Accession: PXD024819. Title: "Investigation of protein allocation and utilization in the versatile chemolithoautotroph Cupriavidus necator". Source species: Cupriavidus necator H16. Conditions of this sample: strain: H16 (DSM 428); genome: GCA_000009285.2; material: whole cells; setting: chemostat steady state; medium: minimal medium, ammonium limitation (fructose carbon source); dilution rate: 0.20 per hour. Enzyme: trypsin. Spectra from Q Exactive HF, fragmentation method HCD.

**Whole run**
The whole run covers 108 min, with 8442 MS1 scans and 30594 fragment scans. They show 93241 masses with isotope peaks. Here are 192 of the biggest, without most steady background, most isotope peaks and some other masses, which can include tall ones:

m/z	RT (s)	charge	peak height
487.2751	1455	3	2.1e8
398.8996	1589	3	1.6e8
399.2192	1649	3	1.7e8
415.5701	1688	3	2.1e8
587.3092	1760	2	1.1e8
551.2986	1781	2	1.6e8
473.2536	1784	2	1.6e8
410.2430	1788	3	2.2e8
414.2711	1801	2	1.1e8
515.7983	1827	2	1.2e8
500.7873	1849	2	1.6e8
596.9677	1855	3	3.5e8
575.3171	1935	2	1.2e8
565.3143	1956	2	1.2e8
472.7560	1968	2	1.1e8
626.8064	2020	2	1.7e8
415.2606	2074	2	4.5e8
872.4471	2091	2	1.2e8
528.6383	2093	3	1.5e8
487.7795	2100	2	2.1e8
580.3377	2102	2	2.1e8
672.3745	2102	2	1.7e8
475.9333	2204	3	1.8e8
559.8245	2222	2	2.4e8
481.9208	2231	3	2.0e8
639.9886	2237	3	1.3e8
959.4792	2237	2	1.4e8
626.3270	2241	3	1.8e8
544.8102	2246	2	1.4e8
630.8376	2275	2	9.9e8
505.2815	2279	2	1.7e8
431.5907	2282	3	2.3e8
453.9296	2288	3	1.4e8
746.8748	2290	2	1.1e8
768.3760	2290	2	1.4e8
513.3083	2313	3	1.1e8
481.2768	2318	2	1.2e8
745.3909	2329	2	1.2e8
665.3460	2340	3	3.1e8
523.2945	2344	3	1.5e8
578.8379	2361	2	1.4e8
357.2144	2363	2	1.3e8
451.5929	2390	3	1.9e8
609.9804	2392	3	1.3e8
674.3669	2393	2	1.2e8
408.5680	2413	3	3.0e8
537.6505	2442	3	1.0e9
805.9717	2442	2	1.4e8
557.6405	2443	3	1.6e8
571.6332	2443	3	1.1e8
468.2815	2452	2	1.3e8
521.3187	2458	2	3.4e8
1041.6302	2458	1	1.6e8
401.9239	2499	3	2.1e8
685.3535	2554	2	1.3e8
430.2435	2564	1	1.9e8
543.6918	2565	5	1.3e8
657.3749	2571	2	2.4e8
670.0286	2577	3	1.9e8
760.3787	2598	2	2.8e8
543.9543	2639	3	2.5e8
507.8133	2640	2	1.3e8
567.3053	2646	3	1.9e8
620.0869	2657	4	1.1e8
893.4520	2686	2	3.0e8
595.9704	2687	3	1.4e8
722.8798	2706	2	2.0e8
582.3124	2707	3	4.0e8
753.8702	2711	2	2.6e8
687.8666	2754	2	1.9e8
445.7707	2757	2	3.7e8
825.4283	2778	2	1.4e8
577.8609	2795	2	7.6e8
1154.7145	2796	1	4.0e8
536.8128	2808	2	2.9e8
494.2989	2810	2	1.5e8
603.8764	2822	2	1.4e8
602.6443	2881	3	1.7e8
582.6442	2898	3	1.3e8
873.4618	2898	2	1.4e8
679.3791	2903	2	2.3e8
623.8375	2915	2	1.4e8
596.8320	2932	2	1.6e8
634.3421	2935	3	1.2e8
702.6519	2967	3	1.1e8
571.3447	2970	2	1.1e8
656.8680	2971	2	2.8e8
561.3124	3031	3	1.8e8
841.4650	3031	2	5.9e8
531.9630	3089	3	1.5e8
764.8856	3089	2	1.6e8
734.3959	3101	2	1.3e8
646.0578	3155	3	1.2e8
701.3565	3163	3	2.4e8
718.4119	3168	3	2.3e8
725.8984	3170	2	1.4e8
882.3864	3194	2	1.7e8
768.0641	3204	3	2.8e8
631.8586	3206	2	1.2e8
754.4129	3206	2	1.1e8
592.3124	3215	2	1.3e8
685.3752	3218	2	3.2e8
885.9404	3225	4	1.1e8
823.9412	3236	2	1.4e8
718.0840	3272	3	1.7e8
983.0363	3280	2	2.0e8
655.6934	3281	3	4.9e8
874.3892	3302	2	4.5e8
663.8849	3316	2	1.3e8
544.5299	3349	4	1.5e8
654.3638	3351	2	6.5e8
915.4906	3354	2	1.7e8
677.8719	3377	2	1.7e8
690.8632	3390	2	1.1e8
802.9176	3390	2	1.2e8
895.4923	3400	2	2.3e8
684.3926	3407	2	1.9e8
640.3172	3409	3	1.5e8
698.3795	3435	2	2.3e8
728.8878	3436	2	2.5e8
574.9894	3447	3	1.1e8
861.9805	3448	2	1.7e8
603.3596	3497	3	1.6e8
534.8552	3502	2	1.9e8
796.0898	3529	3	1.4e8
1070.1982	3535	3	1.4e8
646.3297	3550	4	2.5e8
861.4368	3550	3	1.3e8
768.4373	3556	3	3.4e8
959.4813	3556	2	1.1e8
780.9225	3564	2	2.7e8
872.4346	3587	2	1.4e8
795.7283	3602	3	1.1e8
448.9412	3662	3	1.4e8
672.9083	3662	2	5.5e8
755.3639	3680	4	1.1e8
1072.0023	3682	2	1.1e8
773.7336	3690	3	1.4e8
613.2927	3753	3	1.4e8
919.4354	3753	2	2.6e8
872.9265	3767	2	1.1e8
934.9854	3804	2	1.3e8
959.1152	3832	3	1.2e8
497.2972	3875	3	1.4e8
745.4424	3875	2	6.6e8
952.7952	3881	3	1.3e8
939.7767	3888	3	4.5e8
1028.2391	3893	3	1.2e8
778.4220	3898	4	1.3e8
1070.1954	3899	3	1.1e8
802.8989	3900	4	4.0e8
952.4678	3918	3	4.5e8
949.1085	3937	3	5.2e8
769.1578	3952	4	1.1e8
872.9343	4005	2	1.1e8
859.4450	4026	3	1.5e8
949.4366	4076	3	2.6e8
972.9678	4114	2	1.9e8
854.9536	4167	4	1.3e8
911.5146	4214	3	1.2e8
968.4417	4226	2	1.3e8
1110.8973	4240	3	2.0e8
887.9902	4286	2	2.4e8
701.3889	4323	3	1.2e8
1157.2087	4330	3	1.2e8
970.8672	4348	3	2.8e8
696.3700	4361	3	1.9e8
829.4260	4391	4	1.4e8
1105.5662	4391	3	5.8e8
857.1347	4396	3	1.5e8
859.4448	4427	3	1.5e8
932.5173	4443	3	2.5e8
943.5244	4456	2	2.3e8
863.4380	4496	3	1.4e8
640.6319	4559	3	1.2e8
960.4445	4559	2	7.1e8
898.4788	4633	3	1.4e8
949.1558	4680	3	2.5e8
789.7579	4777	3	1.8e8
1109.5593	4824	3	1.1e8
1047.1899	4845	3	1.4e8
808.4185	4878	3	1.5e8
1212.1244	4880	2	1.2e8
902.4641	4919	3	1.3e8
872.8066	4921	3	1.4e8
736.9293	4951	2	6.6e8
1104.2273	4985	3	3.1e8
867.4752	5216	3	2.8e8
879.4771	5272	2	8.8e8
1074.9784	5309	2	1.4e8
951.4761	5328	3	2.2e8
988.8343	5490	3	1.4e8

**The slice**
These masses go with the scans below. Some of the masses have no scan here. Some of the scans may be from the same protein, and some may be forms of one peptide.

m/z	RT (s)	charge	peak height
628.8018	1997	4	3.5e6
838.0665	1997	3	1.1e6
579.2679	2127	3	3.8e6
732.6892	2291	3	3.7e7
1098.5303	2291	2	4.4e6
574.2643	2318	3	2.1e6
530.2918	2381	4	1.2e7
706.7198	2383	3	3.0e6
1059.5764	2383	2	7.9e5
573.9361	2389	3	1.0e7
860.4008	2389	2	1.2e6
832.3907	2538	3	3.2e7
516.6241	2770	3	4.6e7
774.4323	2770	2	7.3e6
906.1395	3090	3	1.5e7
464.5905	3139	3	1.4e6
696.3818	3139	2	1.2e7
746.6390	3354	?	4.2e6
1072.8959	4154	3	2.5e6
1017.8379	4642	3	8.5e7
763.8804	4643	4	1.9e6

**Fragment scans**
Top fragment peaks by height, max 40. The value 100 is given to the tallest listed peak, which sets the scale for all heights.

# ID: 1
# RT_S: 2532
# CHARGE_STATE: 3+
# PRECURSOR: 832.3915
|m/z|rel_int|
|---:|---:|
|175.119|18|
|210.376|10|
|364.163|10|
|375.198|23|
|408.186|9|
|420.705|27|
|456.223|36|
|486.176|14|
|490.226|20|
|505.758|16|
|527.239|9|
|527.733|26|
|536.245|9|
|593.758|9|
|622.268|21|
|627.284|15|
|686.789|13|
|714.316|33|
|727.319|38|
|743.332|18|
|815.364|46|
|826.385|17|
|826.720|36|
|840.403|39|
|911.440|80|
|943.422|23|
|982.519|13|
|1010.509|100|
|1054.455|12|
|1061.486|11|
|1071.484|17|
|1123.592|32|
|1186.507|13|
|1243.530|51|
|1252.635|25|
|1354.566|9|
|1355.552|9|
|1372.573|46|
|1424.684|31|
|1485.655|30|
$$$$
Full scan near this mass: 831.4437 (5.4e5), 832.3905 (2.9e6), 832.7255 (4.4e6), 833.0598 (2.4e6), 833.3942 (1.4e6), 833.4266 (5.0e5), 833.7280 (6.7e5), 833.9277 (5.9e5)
Peak annotations: y1 175.119, b6++ 364.163, y3 375.198, y7++ 408.186, b7++ 420.705, b8++ 456.223, b4 486.176, y4 490.226, b9++ 505.758, y9-H2O++ 527.239, y9-NH3++ 527.733, y9++ 536.245, y10++ 593.758, y11++ 622.268, y5 627.284, y12++ 686.789, y6 714.316, b6 727.319, y13++ 743.332, y7 815.364, precursor-H2O+++ 826.385, precursor-NH3+++ 826.720, b7 840.403, b8 911.440, y8 943.422, a9 982.519, b9 1010.509, y9-NH3 1054.455, y9 1071.484, b10 1123.592, y10 1186.507, y11 1243.530, b11 1252.635, y12-H2O 1354.566, y12-NH3 1355.552, y12 1372.573, b13 1424.684, y13 1485.655
Sequences that fit: {"C(+39.99)RADLQLAVIEGDQQTSHDAER": "70%"}

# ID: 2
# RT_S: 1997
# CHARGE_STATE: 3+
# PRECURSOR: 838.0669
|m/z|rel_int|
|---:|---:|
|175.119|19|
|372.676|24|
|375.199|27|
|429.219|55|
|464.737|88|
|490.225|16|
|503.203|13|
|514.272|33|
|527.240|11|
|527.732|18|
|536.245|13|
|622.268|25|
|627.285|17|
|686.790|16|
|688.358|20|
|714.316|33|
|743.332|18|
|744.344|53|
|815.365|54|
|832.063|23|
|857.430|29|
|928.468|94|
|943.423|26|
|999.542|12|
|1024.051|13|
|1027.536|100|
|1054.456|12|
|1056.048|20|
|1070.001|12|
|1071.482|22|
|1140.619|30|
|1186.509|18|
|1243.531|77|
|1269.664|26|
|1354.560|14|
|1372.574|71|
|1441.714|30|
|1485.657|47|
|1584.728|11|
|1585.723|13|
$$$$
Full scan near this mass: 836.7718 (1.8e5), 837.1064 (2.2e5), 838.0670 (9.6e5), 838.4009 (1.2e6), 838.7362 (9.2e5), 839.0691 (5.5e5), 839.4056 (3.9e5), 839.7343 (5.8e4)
Peak annotations: y1 175.119, b6++ 372.676, y3 375.199, b7++ 429.219, b8++ 464.737, y4 490.225, b4 503.203, b9++ 514.272, y9-H2O++ 527.240, y9-NH3++ 527.732, y9++ 536.245, y11++ 622.268, y5 627.285, y12++ 686.790, y6 714.316, y13++ 743.332, b6 744.344, y7 815.365, precursor-H2O+++ 832.063, b7 857.430, b8 928.468, y8 943.423, a9 999.542, b9 1027.536, y9-NH3 1054.456, y9 1071.482, b10 1140.619, y10 1186.509, y11 1243.531, b11 1269.664, y12-H2O 1354.560, y12 1372.574, b13 1441.714, y13 1485.657, y14 1584.728, y14 isotope 1585.723
Sequences that fit: {"C(+57.02)RADLQLAVIEGDQQTSHDAER": "99%"}

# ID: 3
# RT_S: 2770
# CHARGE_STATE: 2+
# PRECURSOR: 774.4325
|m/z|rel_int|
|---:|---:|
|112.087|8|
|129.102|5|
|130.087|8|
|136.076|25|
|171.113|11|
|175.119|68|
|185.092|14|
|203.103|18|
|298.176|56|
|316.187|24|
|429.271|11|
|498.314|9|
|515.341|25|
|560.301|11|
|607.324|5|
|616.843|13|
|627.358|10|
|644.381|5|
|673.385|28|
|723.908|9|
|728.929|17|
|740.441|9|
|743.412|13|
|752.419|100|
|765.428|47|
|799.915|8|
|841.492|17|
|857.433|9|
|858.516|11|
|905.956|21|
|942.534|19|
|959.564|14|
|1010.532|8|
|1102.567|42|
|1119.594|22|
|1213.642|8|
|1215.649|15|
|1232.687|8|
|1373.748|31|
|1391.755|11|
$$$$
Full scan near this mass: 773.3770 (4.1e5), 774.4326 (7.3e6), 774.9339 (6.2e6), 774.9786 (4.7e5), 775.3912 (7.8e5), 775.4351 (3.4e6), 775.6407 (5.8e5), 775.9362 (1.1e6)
Peak annotations: Imm-R-NH3 112.087, y1 175.119, b2-H2O 185.092, b2 203.103, b3-H2O 298.176, b3 316.187, b4 429.271, y4-NH3 498.314, y4 515.341, y9++ 560.301, y10++ 616.843, y5-NH3 627.358, y5 644.381, y11++ 673.385, y12++ 723.908, y6-NH3 740.441, precursor-H2O++ 765.428, y7-NH3 841.492, y7 858.516, y8-NH3 942.534, y8 959.564, y9-NH3 1102.567, y9 1119.594, y10-NH3 1215.649, y10 1232.687, b12 1373.748
Sequences that fit: {"TTLLC(+57.02)TTIEALRR": "99%"}

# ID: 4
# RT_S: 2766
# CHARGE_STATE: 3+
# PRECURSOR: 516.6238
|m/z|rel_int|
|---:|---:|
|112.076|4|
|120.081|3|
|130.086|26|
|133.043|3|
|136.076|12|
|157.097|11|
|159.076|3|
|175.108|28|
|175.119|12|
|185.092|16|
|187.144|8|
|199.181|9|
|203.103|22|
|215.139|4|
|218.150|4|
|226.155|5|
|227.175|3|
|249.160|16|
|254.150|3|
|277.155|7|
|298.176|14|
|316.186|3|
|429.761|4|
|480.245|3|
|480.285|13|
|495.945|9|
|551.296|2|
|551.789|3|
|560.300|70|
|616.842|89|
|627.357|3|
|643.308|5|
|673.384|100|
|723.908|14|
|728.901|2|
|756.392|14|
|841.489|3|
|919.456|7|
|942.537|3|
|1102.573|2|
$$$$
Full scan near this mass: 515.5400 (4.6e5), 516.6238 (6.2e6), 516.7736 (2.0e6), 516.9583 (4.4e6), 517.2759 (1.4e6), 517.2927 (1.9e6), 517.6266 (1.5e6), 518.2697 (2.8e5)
Same neutral mass as scan 3, at another charge and at about the same time. The peaks in common include scan 3's b2, b3, y1, y9++, y10++, y11++ and y12++.
Peak annotations: Imm-C(cam) 133.043, a2 175.108, y1 175.119, b2-H2O 185.092, internal TL-CO 187.144, internal LL-CO 199.181, b2 203.103, internal TL 215.139, internal LL 227.175, b3-H2O 298.176, b3 316.186, y7++ 429.761, y8++ 480.285, y9-H2O++ 551.296, y9-NH3++ 551.789, y9++ 560.300, y10++ 616.842, y5-NH3 627.357, y11++ 673.384, y12++ 723.908, y7-NH3 841.489, y8-NH3 942.537, y9-NH3 1102.573
Sequences that fit: {"TTLLC(+57.02)TTIEALRR": "99%"}

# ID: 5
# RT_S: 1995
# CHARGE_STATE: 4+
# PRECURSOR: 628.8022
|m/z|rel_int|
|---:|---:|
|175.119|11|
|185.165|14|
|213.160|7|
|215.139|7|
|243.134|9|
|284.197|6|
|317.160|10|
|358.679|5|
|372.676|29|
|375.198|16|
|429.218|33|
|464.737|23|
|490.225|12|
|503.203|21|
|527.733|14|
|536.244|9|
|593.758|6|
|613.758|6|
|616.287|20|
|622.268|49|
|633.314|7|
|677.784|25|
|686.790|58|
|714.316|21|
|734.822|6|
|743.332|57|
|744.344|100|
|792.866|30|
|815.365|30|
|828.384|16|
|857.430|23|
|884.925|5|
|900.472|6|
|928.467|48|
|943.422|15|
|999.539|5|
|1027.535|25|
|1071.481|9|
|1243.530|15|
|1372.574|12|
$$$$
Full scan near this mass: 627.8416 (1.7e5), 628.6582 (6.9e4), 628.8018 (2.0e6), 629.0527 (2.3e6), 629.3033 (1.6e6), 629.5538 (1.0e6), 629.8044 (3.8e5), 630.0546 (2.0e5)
The same neutral mass as scan 2, in a different charge state and at about the same time. The peaks in common include scan 2's y8, y9, y9++, y11, y11++, y12, y12++ and y13++.
Peak annotations: y1 175.119, internal VI-CO 185.165, internal VI 213.160, internal IE-CO 215.139, internal IE 243.134, internal LAV 284.197, b6++ 372.676, y3 375.198, b7++ 429.218, b8++ 464.737, y4 490.225, b4 503.203, y9-NH3++ 527.733, y9++ 536.244, y10++ 593.758, y11-NH3++ 613.758, b5 616.287, y11++ 622.268, y12-H2O++ 677.784, y12++ 686.790, y6 714.316, y13-NH3++ 734.822, y13++ 743.332, b6 744.344, y14++ 792.866, y7 815.365, y15++ 828.384, b7 857.430, y16++ 884.925, a8 900.472, b8 928.467, y8 943.422, a9 999.539, b9 1027.535, y9 1071.481, y11 1243.530, y12 1372.574
Sequences that fit: {"C(+57.02)RADLQLAVIEGDQQTSHDAER": "99%"}

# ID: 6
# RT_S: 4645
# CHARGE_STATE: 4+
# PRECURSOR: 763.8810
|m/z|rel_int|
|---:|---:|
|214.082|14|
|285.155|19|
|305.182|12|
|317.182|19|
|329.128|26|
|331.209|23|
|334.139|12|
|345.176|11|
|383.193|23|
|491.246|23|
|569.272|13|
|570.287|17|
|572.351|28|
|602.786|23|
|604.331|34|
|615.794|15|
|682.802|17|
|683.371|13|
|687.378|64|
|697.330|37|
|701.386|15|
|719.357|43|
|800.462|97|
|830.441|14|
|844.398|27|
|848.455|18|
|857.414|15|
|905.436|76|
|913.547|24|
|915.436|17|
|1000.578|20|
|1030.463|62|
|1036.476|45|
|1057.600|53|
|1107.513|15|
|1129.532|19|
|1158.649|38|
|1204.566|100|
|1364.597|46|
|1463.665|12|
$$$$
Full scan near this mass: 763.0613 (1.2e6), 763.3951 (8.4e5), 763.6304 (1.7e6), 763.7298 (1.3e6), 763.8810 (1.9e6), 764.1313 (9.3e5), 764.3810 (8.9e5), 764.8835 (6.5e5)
Peak annotations: b3-H2O 214.082, internal GNL 285.155, y3 305.182, a4 317.182, internal C(+57.02)PA 329.128, b4 345.176, y5 491.246, b7-H2O 570.287, y11++ 602.786, y6 604.331, y12++ 682.802, b8-H2O 683.371, b8 701.386, y7 719.357, b9-H2O 830.441, b9 848.455, y8 905.436, y17-NH3++ 915.436, y9 1036.476, y10 1107.513, y11 1204.566, y12 1364.597, y13 1463.665
Sequences that fit: {"SSGIGSVLFIENVGNLVC(+57.02)PAMWDLGESAK as its M+2 isotope": "90%"}

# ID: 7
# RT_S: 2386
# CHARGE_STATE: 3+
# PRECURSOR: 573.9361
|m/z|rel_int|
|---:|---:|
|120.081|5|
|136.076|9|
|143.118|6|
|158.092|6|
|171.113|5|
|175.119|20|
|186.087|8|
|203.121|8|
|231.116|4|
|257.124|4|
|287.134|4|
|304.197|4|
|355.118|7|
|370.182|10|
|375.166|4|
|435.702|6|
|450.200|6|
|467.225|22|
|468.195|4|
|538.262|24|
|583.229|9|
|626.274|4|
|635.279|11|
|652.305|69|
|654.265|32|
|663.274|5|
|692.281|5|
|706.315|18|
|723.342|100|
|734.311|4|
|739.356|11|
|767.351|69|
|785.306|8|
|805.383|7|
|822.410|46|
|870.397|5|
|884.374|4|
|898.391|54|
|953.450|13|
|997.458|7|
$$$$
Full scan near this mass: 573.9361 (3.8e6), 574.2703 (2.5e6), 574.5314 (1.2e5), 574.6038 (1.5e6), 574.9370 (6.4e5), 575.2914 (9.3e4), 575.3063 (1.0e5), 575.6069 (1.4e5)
Peak annotations: Imm-Y 136.076, internal VA-CO 143.118, y1-NH3 158.092, internal VA 171.113, y1 175.119, internal AN 186.087, internal MV-CO 203.121, internal MV 231.116, internal ANA 257.124, y2-NH3 287.134, b3 355.118, y3 467.225, y4 538.262, b5 583.229, a6 626.274, y5-NH3 635.279, y5 652.305, b6 654.265, y6-NH3 706.315, y6 723.342, a7 739.356, b7 767.351, y7-NH3 805.383, y7 822.410, a8 870.397, b8 898.391, y8 953.450, b9 997.458
Sequences that fit: {"GC(+57.02)HLDALMVANAYER": "99%"}

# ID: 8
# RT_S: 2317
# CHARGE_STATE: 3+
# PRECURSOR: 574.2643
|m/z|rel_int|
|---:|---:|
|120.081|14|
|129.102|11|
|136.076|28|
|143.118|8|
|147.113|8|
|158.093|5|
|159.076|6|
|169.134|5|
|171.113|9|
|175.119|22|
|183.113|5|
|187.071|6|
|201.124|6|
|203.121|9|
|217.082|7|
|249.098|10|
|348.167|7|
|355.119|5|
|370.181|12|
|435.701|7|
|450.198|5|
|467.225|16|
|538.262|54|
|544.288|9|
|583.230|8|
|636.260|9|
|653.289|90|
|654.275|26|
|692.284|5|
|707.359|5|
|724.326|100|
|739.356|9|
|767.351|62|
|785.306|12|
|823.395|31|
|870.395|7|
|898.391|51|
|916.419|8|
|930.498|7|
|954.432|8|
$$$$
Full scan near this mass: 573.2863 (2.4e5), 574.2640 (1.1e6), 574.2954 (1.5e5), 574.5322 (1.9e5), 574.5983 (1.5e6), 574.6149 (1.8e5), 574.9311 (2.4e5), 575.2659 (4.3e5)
Against scan 7, this peptide measures about 0.98 Da heavier. The peaks in common include scan 7's b3, b5, b7, b8, y1, y3 and y4. Moved by the same mass: that scan's y5 to 653.289, y6 to 724.326, y7 to 823.395, y8 to 954.432.
Peak annotations: Imm-Y 136.076, internal VA-CO 143.118, y1-NH3 158.093, internal DA-CO 159.076, internal VA 171.113, y1 175.119, internal DA 187.071, b3 355.119, y3 467.225, y4 538.262, b5 583.230, b6-H2O 636.260, y5 653.289, y6 724.326, a7 739.356, b7 767.351, y7 823.395, a8 870.395, b8 898.391, y8 954.432
Sequences that fit: {"GC(+57.02)HLDALMVAN(+0.98)AYER": "99%"}

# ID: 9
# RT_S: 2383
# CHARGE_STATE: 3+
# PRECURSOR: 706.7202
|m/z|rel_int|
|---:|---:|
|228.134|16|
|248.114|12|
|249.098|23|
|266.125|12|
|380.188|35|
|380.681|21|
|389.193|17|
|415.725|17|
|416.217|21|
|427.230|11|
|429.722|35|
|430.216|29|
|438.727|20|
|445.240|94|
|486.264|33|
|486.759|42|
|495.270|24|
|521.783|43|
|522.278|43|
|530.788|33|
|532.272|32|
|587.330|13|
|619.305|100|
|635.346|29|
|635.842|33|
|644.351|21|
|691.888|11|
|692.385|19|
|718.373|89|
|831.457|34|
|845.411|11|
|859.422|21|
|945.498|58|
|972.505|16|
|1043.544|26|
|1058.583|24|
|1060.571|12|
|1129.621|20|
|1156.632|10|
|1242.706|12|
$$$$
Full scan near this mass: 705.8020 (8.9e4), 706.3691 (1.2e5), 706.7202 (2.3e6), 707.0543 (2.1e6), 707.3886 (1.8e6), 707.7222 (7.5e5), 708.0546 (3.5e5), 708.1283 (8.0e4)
Peak annotations: internal LN 228.134, b2-H2O 248.114, b2-NH3 249.098, b2 266.125, b7-H2O++ 380.188, b7-NH3++ 380.681, b7++ 389.193, y5-H2O 427.230, b8-H2O++ 429.722, b8-NH3++ 430.216, b8++ 438.727, y5 445.240, b9-H2O++ 486.264, b9-NH3++ 486.759, b9++ 495.270, b10-H2O++ 521.783, b10-NH3++ 522.278, b10++ 530.788, y6 532.272, b11++ 587.330, y7 619.305, b12-H2O++ 635.346, b12-NH3++ 635.842, b12++ 644.351, b13-H2O++ 691.888, b13-NH3++ 692.385, y8 718.373, y9 831.457, b8-NH3 859.422, y10 945.498, b9-NH3 972.505, b10-NH3 1043.544, y11 1058.583, b10 1060.571, y12 1129.621, b11-NH3 1156.632, y13 1242.706
Sequences that fit: {"QHFVAHGVLALNLVSSPGSGK": "99%"}

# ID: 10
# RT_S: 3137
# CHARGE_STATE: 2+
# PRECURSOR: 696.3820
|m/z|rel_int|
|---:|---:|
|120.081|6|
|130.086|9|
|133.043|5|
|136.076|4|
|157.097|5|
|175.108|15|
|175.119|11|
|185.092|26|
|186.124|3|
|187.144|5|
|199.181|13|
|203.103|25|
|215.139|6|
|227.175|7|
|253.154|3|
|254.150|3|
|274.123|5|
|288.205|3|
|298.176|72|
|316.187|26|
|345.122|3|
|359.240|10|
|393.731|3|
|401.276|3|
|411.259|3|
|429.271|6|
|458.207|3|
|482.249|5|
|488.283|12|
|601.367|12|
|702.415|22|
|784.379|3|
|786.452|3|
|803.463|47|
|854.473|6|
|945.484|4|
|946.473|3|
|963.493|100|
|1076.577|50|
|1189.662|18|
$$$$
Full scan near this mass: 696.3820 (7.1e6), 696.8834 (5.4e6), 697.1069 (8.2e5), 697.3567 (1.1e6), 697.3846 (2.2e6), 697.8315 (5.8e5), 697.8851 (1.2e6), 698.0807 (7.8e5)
Against scan 4, the neutral mass is about 156.10 Da lighter. Recurring here: that scan's b2, b3 and y1. Shifted by that mass, divided by the ion's charge: scan 4's y9++ to 482.249 (y8++ here).
Peak annotations: Imm-C(cam) 133.043, a2 175.108, y1 175.119, b2-H2O 185.092, internal TL-CO 187.144, internal LL-CO 199.181, b2 203.103, internal TL 215.139, internal LL 227.175, internal LC(+57.02) 274.123, y2 288.205, b3-H2O 298.176, b3 316.187, y3 359.240, a4 401.276, b4-H2O 411.259, b4 429.271, y8++ 482.249, y4 488.283, y5 601.367, y6 702.415, y7 803.463, y8-H2O 945.484, y8-NH3 946.473, y8 963.493, y9 1076.577, y10 1189.662
Sequences that fit: {"TTLLC(+57.02)TTIEALR": "99%"}

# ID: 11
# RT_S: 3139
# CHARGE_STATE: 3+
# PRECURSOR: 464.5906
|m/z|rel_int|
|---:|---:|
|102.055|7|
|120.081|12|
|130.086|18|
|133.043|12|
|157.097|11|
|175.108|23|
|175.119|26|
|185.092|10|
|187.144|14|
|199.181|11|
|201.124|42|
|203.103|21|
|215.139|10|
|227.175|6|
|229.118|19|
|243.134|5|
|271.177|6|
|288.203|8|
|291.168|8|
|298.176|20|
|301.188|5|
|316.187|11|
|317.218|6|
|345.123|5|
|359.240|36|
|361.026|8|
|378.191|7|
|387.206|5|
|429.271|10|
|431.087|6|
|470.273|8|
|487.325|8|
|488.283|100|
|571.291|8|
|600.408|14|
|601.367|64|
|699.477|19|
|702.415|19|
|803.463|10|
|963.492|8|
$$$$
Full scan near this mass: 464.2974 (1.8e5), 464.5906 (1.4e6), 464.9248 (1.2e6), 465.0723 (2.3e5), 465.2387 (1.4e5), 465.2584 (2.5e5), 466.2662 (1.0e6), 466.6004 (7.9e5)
The same neutral mass as scan 10, at another charge and at about the same time. The peaks in common include that scan's y1, y2, y3, y4, y5, y6, y7 and y8.
Peak annotations: Imm-E 102.055, Imm-C(cam) 133.043, a2 175.108, y1 175.119, b2-H2O 185.092, internal TL-CO 187.144, internal LL-CO 199.181, b2 203.103, internal TL 215.139, internal LL 227.175, internal IE 243.134, y2-NH3 271.177, y2 288.203, b3-H2O 298.176, y5++ 301.188, b3 316.187, y3 359.240, internal LLC(+57.02) 387.206, b4 429.271, y4-H2O 470.273, y4 488.283, b5-H2O 571.291, y5 601.367, y6 702.415, y7 803.463, y8 963.492
Sequences that fit: {"TTLLC(+57.02)TTIEALR": "99%"}

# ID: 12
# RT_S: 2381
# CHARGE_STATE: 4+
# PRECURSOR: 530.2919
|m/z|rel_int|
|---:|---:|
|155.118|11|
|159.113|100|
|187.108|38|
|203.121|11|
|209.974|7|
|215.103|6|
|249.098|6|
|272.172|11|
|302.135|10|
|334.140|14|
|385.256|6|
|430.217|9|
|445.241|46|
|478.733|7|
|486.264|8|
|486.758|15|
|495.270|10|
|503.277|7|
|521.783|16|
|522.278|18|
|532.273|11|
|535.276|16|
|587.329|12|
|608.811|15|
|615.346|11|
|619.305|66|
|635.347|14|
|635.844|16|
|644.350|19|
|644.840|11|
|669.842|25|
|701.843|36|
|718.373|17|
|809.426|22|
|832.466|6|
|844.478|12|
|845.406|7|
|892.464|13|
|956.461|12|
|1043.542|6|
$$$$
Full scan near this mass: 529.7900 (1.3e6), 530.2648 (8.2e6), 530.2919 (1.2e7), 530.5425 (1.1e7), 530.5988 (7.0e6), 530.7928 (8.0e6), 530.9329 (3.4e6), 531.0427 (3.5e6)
The same neutral mass as scan 9, at another charge and at about the same time. Recurring here: that scan's b9++, b11++, b12++, y5, y6, y7 and y8.
Peak annotations: y2-NH3 187.108, b2-NH3 249.098, b8-NH3++ 430.217, y5 445.241, b9-H2O++ 486.264, b9-NH3++ 486.758, b9++ 495.270, b10-H2O++ 521.783, b10-NH3++ 522.278, y6 532.273, b11++ 587.329, y7 619.305, b12-H2O++ 635.347, b12-NH3++ 635.844, b12++ 644.350, y8 718.373, y18-H2O++ 844.478, b10-NH3 1043.542
Sequences that fit: {"QHFVAHGVLALNLVSSPGSGK": "90%"}

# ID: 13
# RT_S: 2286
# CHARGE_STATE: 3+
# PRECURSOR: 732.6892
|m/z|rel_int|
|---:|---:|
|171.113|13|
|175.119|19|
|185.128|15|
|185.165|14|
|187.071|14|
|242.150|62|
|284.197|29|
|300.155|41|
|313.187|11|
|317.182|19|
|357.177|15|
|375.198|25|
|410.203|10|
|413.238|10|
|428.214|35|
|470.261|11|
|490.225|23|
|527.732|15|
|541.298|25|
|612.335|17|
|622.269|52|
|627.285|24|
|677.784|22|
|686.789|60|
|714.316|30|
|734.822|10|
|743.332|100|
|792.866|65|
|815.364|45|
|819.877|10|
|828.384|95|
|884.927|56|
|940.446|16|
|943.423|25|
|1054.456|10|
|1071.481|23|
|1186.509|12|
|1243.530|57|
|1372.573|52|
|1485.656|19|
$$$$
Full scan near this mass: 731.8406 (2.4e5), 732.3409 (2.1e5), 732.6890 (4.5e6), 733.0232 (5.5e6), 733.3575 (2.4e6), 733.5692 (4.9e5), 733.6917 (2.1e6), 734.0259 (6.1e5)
Relative to scan 2, this peptide measures about 316.13 Da lighter. Recurring here: that scan's y9, y10, y11, y11++, y12, y12++, y13 and y13++. Shifted by that mass: that scan's b4 to 187.071 (b2 here), b6 to 428.214 (b4 here), b7 to 541.298 (b5 here), b8 to 612.335 (b6 here).
Peak annotations: internal AV 171.113, y1 175.119, internal LA 185.128, b2 187.071, internal LQ 242.150, internal LAV 284.197, b3 300.155, internal QLA 313.187, internal DLQ 357.177, y3 375.198, b4-H2O 410.203, internal AVIE 413.238, b4 428.214, internal DLQL 470.261, y4 490.225, y9-NH3++ 527.732, b5 541.298, b6 612.335, y11++ 622.269, y5 627.285, y12-H2O++ 677.784, y12++ 686.789, y6 714.316, y13-NH3++ 734.822, y13++ 743.332, y14++ 792.866, y7 815.364, y15-NH3++ 819.877, y15++ 828.384, y16++ 884.927, y17-NH3++ 940.446, y8 943.423, y9-NH3 1054.456, y9 1071.481, y10 1186.509, y11 1243.530, y12 1372.573, y13 1485.656
Sequences that fit: {"ADLQLAVIEGDQQTSHDAER": "99%"}

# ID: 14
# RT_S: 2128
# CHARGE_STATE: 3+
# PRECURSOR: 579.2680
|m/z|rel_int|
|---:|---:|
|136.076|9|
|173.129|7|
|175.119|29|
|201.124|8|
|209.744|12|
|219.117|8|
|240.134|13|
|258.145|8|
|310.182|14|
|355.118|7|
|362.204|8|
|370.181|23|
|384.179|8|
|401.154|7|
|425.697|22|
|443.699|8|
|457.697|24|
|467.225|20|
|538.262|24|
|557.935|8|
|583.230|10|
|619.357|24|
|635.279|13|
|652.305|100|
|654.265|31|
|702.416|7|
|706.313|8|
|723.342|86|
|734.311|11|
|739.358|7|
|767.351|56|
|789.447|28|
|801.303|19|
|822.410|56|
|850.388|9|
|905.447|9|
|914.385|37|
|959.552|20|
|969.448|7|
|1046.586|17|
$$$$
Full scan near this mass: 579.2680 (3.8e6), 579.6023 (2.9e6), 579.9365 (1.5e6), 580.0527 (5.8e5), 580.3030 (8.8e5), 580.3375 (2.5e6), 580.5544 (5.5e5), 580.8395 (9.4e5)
Against scan 7, the neutral mass is about 16.00 Da heavier. The peaks in common include scan 7's b6, b7, y1, y3, y4, y5, y6 and y7. Moved by the same mass: that scan's b8 to 914.385, y8 to 969.448.
Peak annotations: Imm-Y 136.076, y1 175.119, b3 355.118, b7++ 384.179, b8++ 457.697, y3 467.225, y4 538.262, precursor-CH4SO+++ 557.935, b5 583.230, y5 652.305, b6 654.265, y6-NH3 706.313, y6 723.342, a7 739.358, b7 767.351, y7 822.410, b8-CH4SO 850.388, y8-CH4SO 905.447, b8 914.385, y8 969.448
Sequences that fit: {"GC(+57.02)HLDALM(+15.99)VANAYER": "99%"}

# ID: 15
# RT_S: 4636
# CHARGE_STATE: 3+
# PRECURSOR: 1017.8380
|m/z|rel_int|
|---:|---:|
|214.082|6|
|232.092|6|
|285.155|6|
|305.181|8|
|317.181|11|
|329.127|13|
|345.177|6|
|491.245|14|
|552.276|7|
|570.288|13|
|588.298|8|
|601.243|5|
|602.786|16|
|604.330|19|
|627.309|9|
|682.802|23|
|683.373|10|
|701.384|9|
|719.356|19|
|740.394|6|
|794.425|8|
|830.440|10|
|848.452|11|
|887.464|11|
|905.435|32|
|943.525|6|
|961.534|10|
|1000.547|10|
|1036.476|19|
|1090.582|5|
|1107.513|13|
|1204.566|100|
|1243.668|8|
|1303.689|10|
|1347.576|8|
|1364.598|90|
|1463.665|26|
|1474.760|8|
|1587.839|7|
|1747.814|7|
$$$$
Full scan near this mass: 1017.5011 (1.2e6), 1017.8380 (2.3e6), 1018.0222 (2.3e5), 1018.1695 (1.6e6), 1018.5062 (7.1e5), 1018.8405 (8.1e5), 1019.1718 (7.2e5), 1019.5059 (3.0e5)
Peak annotations: b3-H2O 214.082, b3 232.092, internal GNL 285.155, y3 305.181, a4 317.181, internal C(+57.02)PA 329.127, b4 345.177, y5 491.245, b7-H2O 570.288, b7 588.298, internal PAMWD 601.243, y11++ 602.786, y6 604.330, y12++ 682.802, b8-H2O 683.373, b8 701.384, y7 719.356, b9-H2O 830.440, b9 848.452, y8 905.435, b10-H2O 943.525, b10 961.534, y9 1036.476, b11 1090.582, y10 1107.513, y11 1204.566, b13 1303.689, y12-NH3 1347.576, y12 1364.598, y13 1463.665, b15 1474.760, b16 1587.839, y16 1747.814
Sequences that fit: {"SSGIGSVLFIENVGNLVC(+57.02)PAMWDLGESAK as its M+1 isotope": "99%"}

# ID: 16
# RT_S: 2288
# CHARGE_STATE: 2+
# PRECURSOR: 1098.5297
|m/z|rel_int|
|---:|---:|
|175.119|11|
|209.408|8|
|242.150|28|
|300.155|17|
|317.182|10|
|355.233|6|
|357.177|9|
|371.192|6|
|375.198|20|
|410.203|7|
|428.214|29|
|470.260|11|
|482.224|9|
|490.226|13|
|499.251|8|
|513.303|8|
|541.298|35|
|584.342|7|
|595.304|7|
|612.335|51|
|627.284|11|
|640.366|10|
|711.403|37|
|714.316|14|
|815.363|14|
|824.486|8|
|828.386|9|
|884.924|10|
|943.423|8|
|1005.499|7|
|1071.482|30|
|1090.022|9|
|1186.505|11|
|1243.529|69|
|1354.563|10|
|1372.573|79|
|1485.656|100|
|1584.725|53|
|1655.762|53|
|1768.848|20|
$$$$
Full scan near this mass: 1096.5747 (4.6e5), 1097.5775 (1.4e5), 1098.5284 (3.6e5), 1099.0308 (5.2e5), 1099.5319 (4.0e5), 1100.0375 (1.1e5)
Same neutral mass as scan 13, in a different charge state and at about the same time. Shared peaks include scan 13's y8, y9, y10, y11, y12, y13, y15++ and y16++.
Peak annotations: y1 175.119, internal LQ 242.150, b3 300.155, internal LQL 355.233, internal DLQ 357.177, y3 375.198, b4-H2O 410.203, b4 428.214, internal DLQL 470.260, y4 490.226, a5 513.303, b5 541.298, a6 584.342, b6-NH3 595.304, b6 612.335, y5 627.284, b7 711.403, y6 714.316, y7 815.363, b8 824.486, y15++ 828.386, y16++ 884.924, y8 943.423, y18++ 1005.499, y9 1071.482, precursor-NH3++ 1090.022, y10 1186.505, y11 1243.529, y12-H2O 1354.563, y12 1372.573, y13 1485.656, y14 1584.725, y15 1655.762, y16 1768.848
Sequences that fit: {"ADLQLAVIEGDQQTSHDAER": "99%"}

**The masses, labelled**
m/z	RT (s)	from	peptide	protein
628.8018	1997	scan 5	C(+57.02)RADLQLAVIEGDQQTSHDAER	hypB
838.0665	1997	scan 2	C(+57.02)RADLQLAVIEGDQQTSHDAER	hypB
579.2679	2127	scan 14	GC(+57.02)HLDALM(+15.99)VANAYER	hypB
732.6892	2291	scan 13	ADLQLAVIEGDQQTSHDAER	hypB
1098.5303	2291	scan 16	ADLQLAVIEGDQQTSHDAER	hypB
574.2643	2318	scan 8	GC(+57.02)HLDALMVAN(+0.98)AYER	hypB
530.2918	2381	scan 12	QHFVAHGVLALNLVSSPGSGK	hypB
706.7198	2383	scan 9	QHFVAHGVLALNLVSSPGSGK	hypB
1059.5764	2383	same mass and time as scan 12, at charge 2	QHFVAHGVLALNLVSSPGSGK	hypB
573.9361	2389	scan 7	GC(+57.02)HLDALMVANAYER	hypB
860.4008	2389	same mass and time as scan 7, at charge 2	GC(+57.02)HLDALMVANAYER	hypB
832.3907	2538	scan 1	C(+39.99)RADLQLAVIEGDQQTSHDAER (uncertain)	hypB, if the peptide is right
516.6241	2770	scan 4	TTLLC(+57.02)TTIEALRR	hypB
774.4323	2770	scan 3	TTLLC(+57.02)TTIEALRR	hypB
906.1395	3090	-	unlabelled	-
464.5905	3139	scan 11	TTLLC(+57.02)TTIEALR	hypB
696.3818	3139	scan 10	TTLLC(+57.02)TTIEALR	hypB
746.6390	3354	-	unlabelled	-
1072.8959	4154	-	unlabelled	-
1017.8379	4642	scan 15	SSGIGSVLFIENVGNLVC(+57.02)PAMWDLGESAK as its M+1 isotope	hypB
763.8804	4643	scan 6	SSGIGSVLFIENVGNLVC(+57.02)PAMWDLGESAK as its M+2 isotope	hypB

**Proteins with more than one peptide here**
- Scans 2, 3, 4, 5, 6, 7, 8, 9, 10, 11, 12, 13, 14, 15 and 16: 7 peptides of Hydrogenase maturation factor HypB (hypB, P31902). These scans cover residues 90-145, 161-175 and 214-242 of its 361 residues. Scan 1 may belong here too.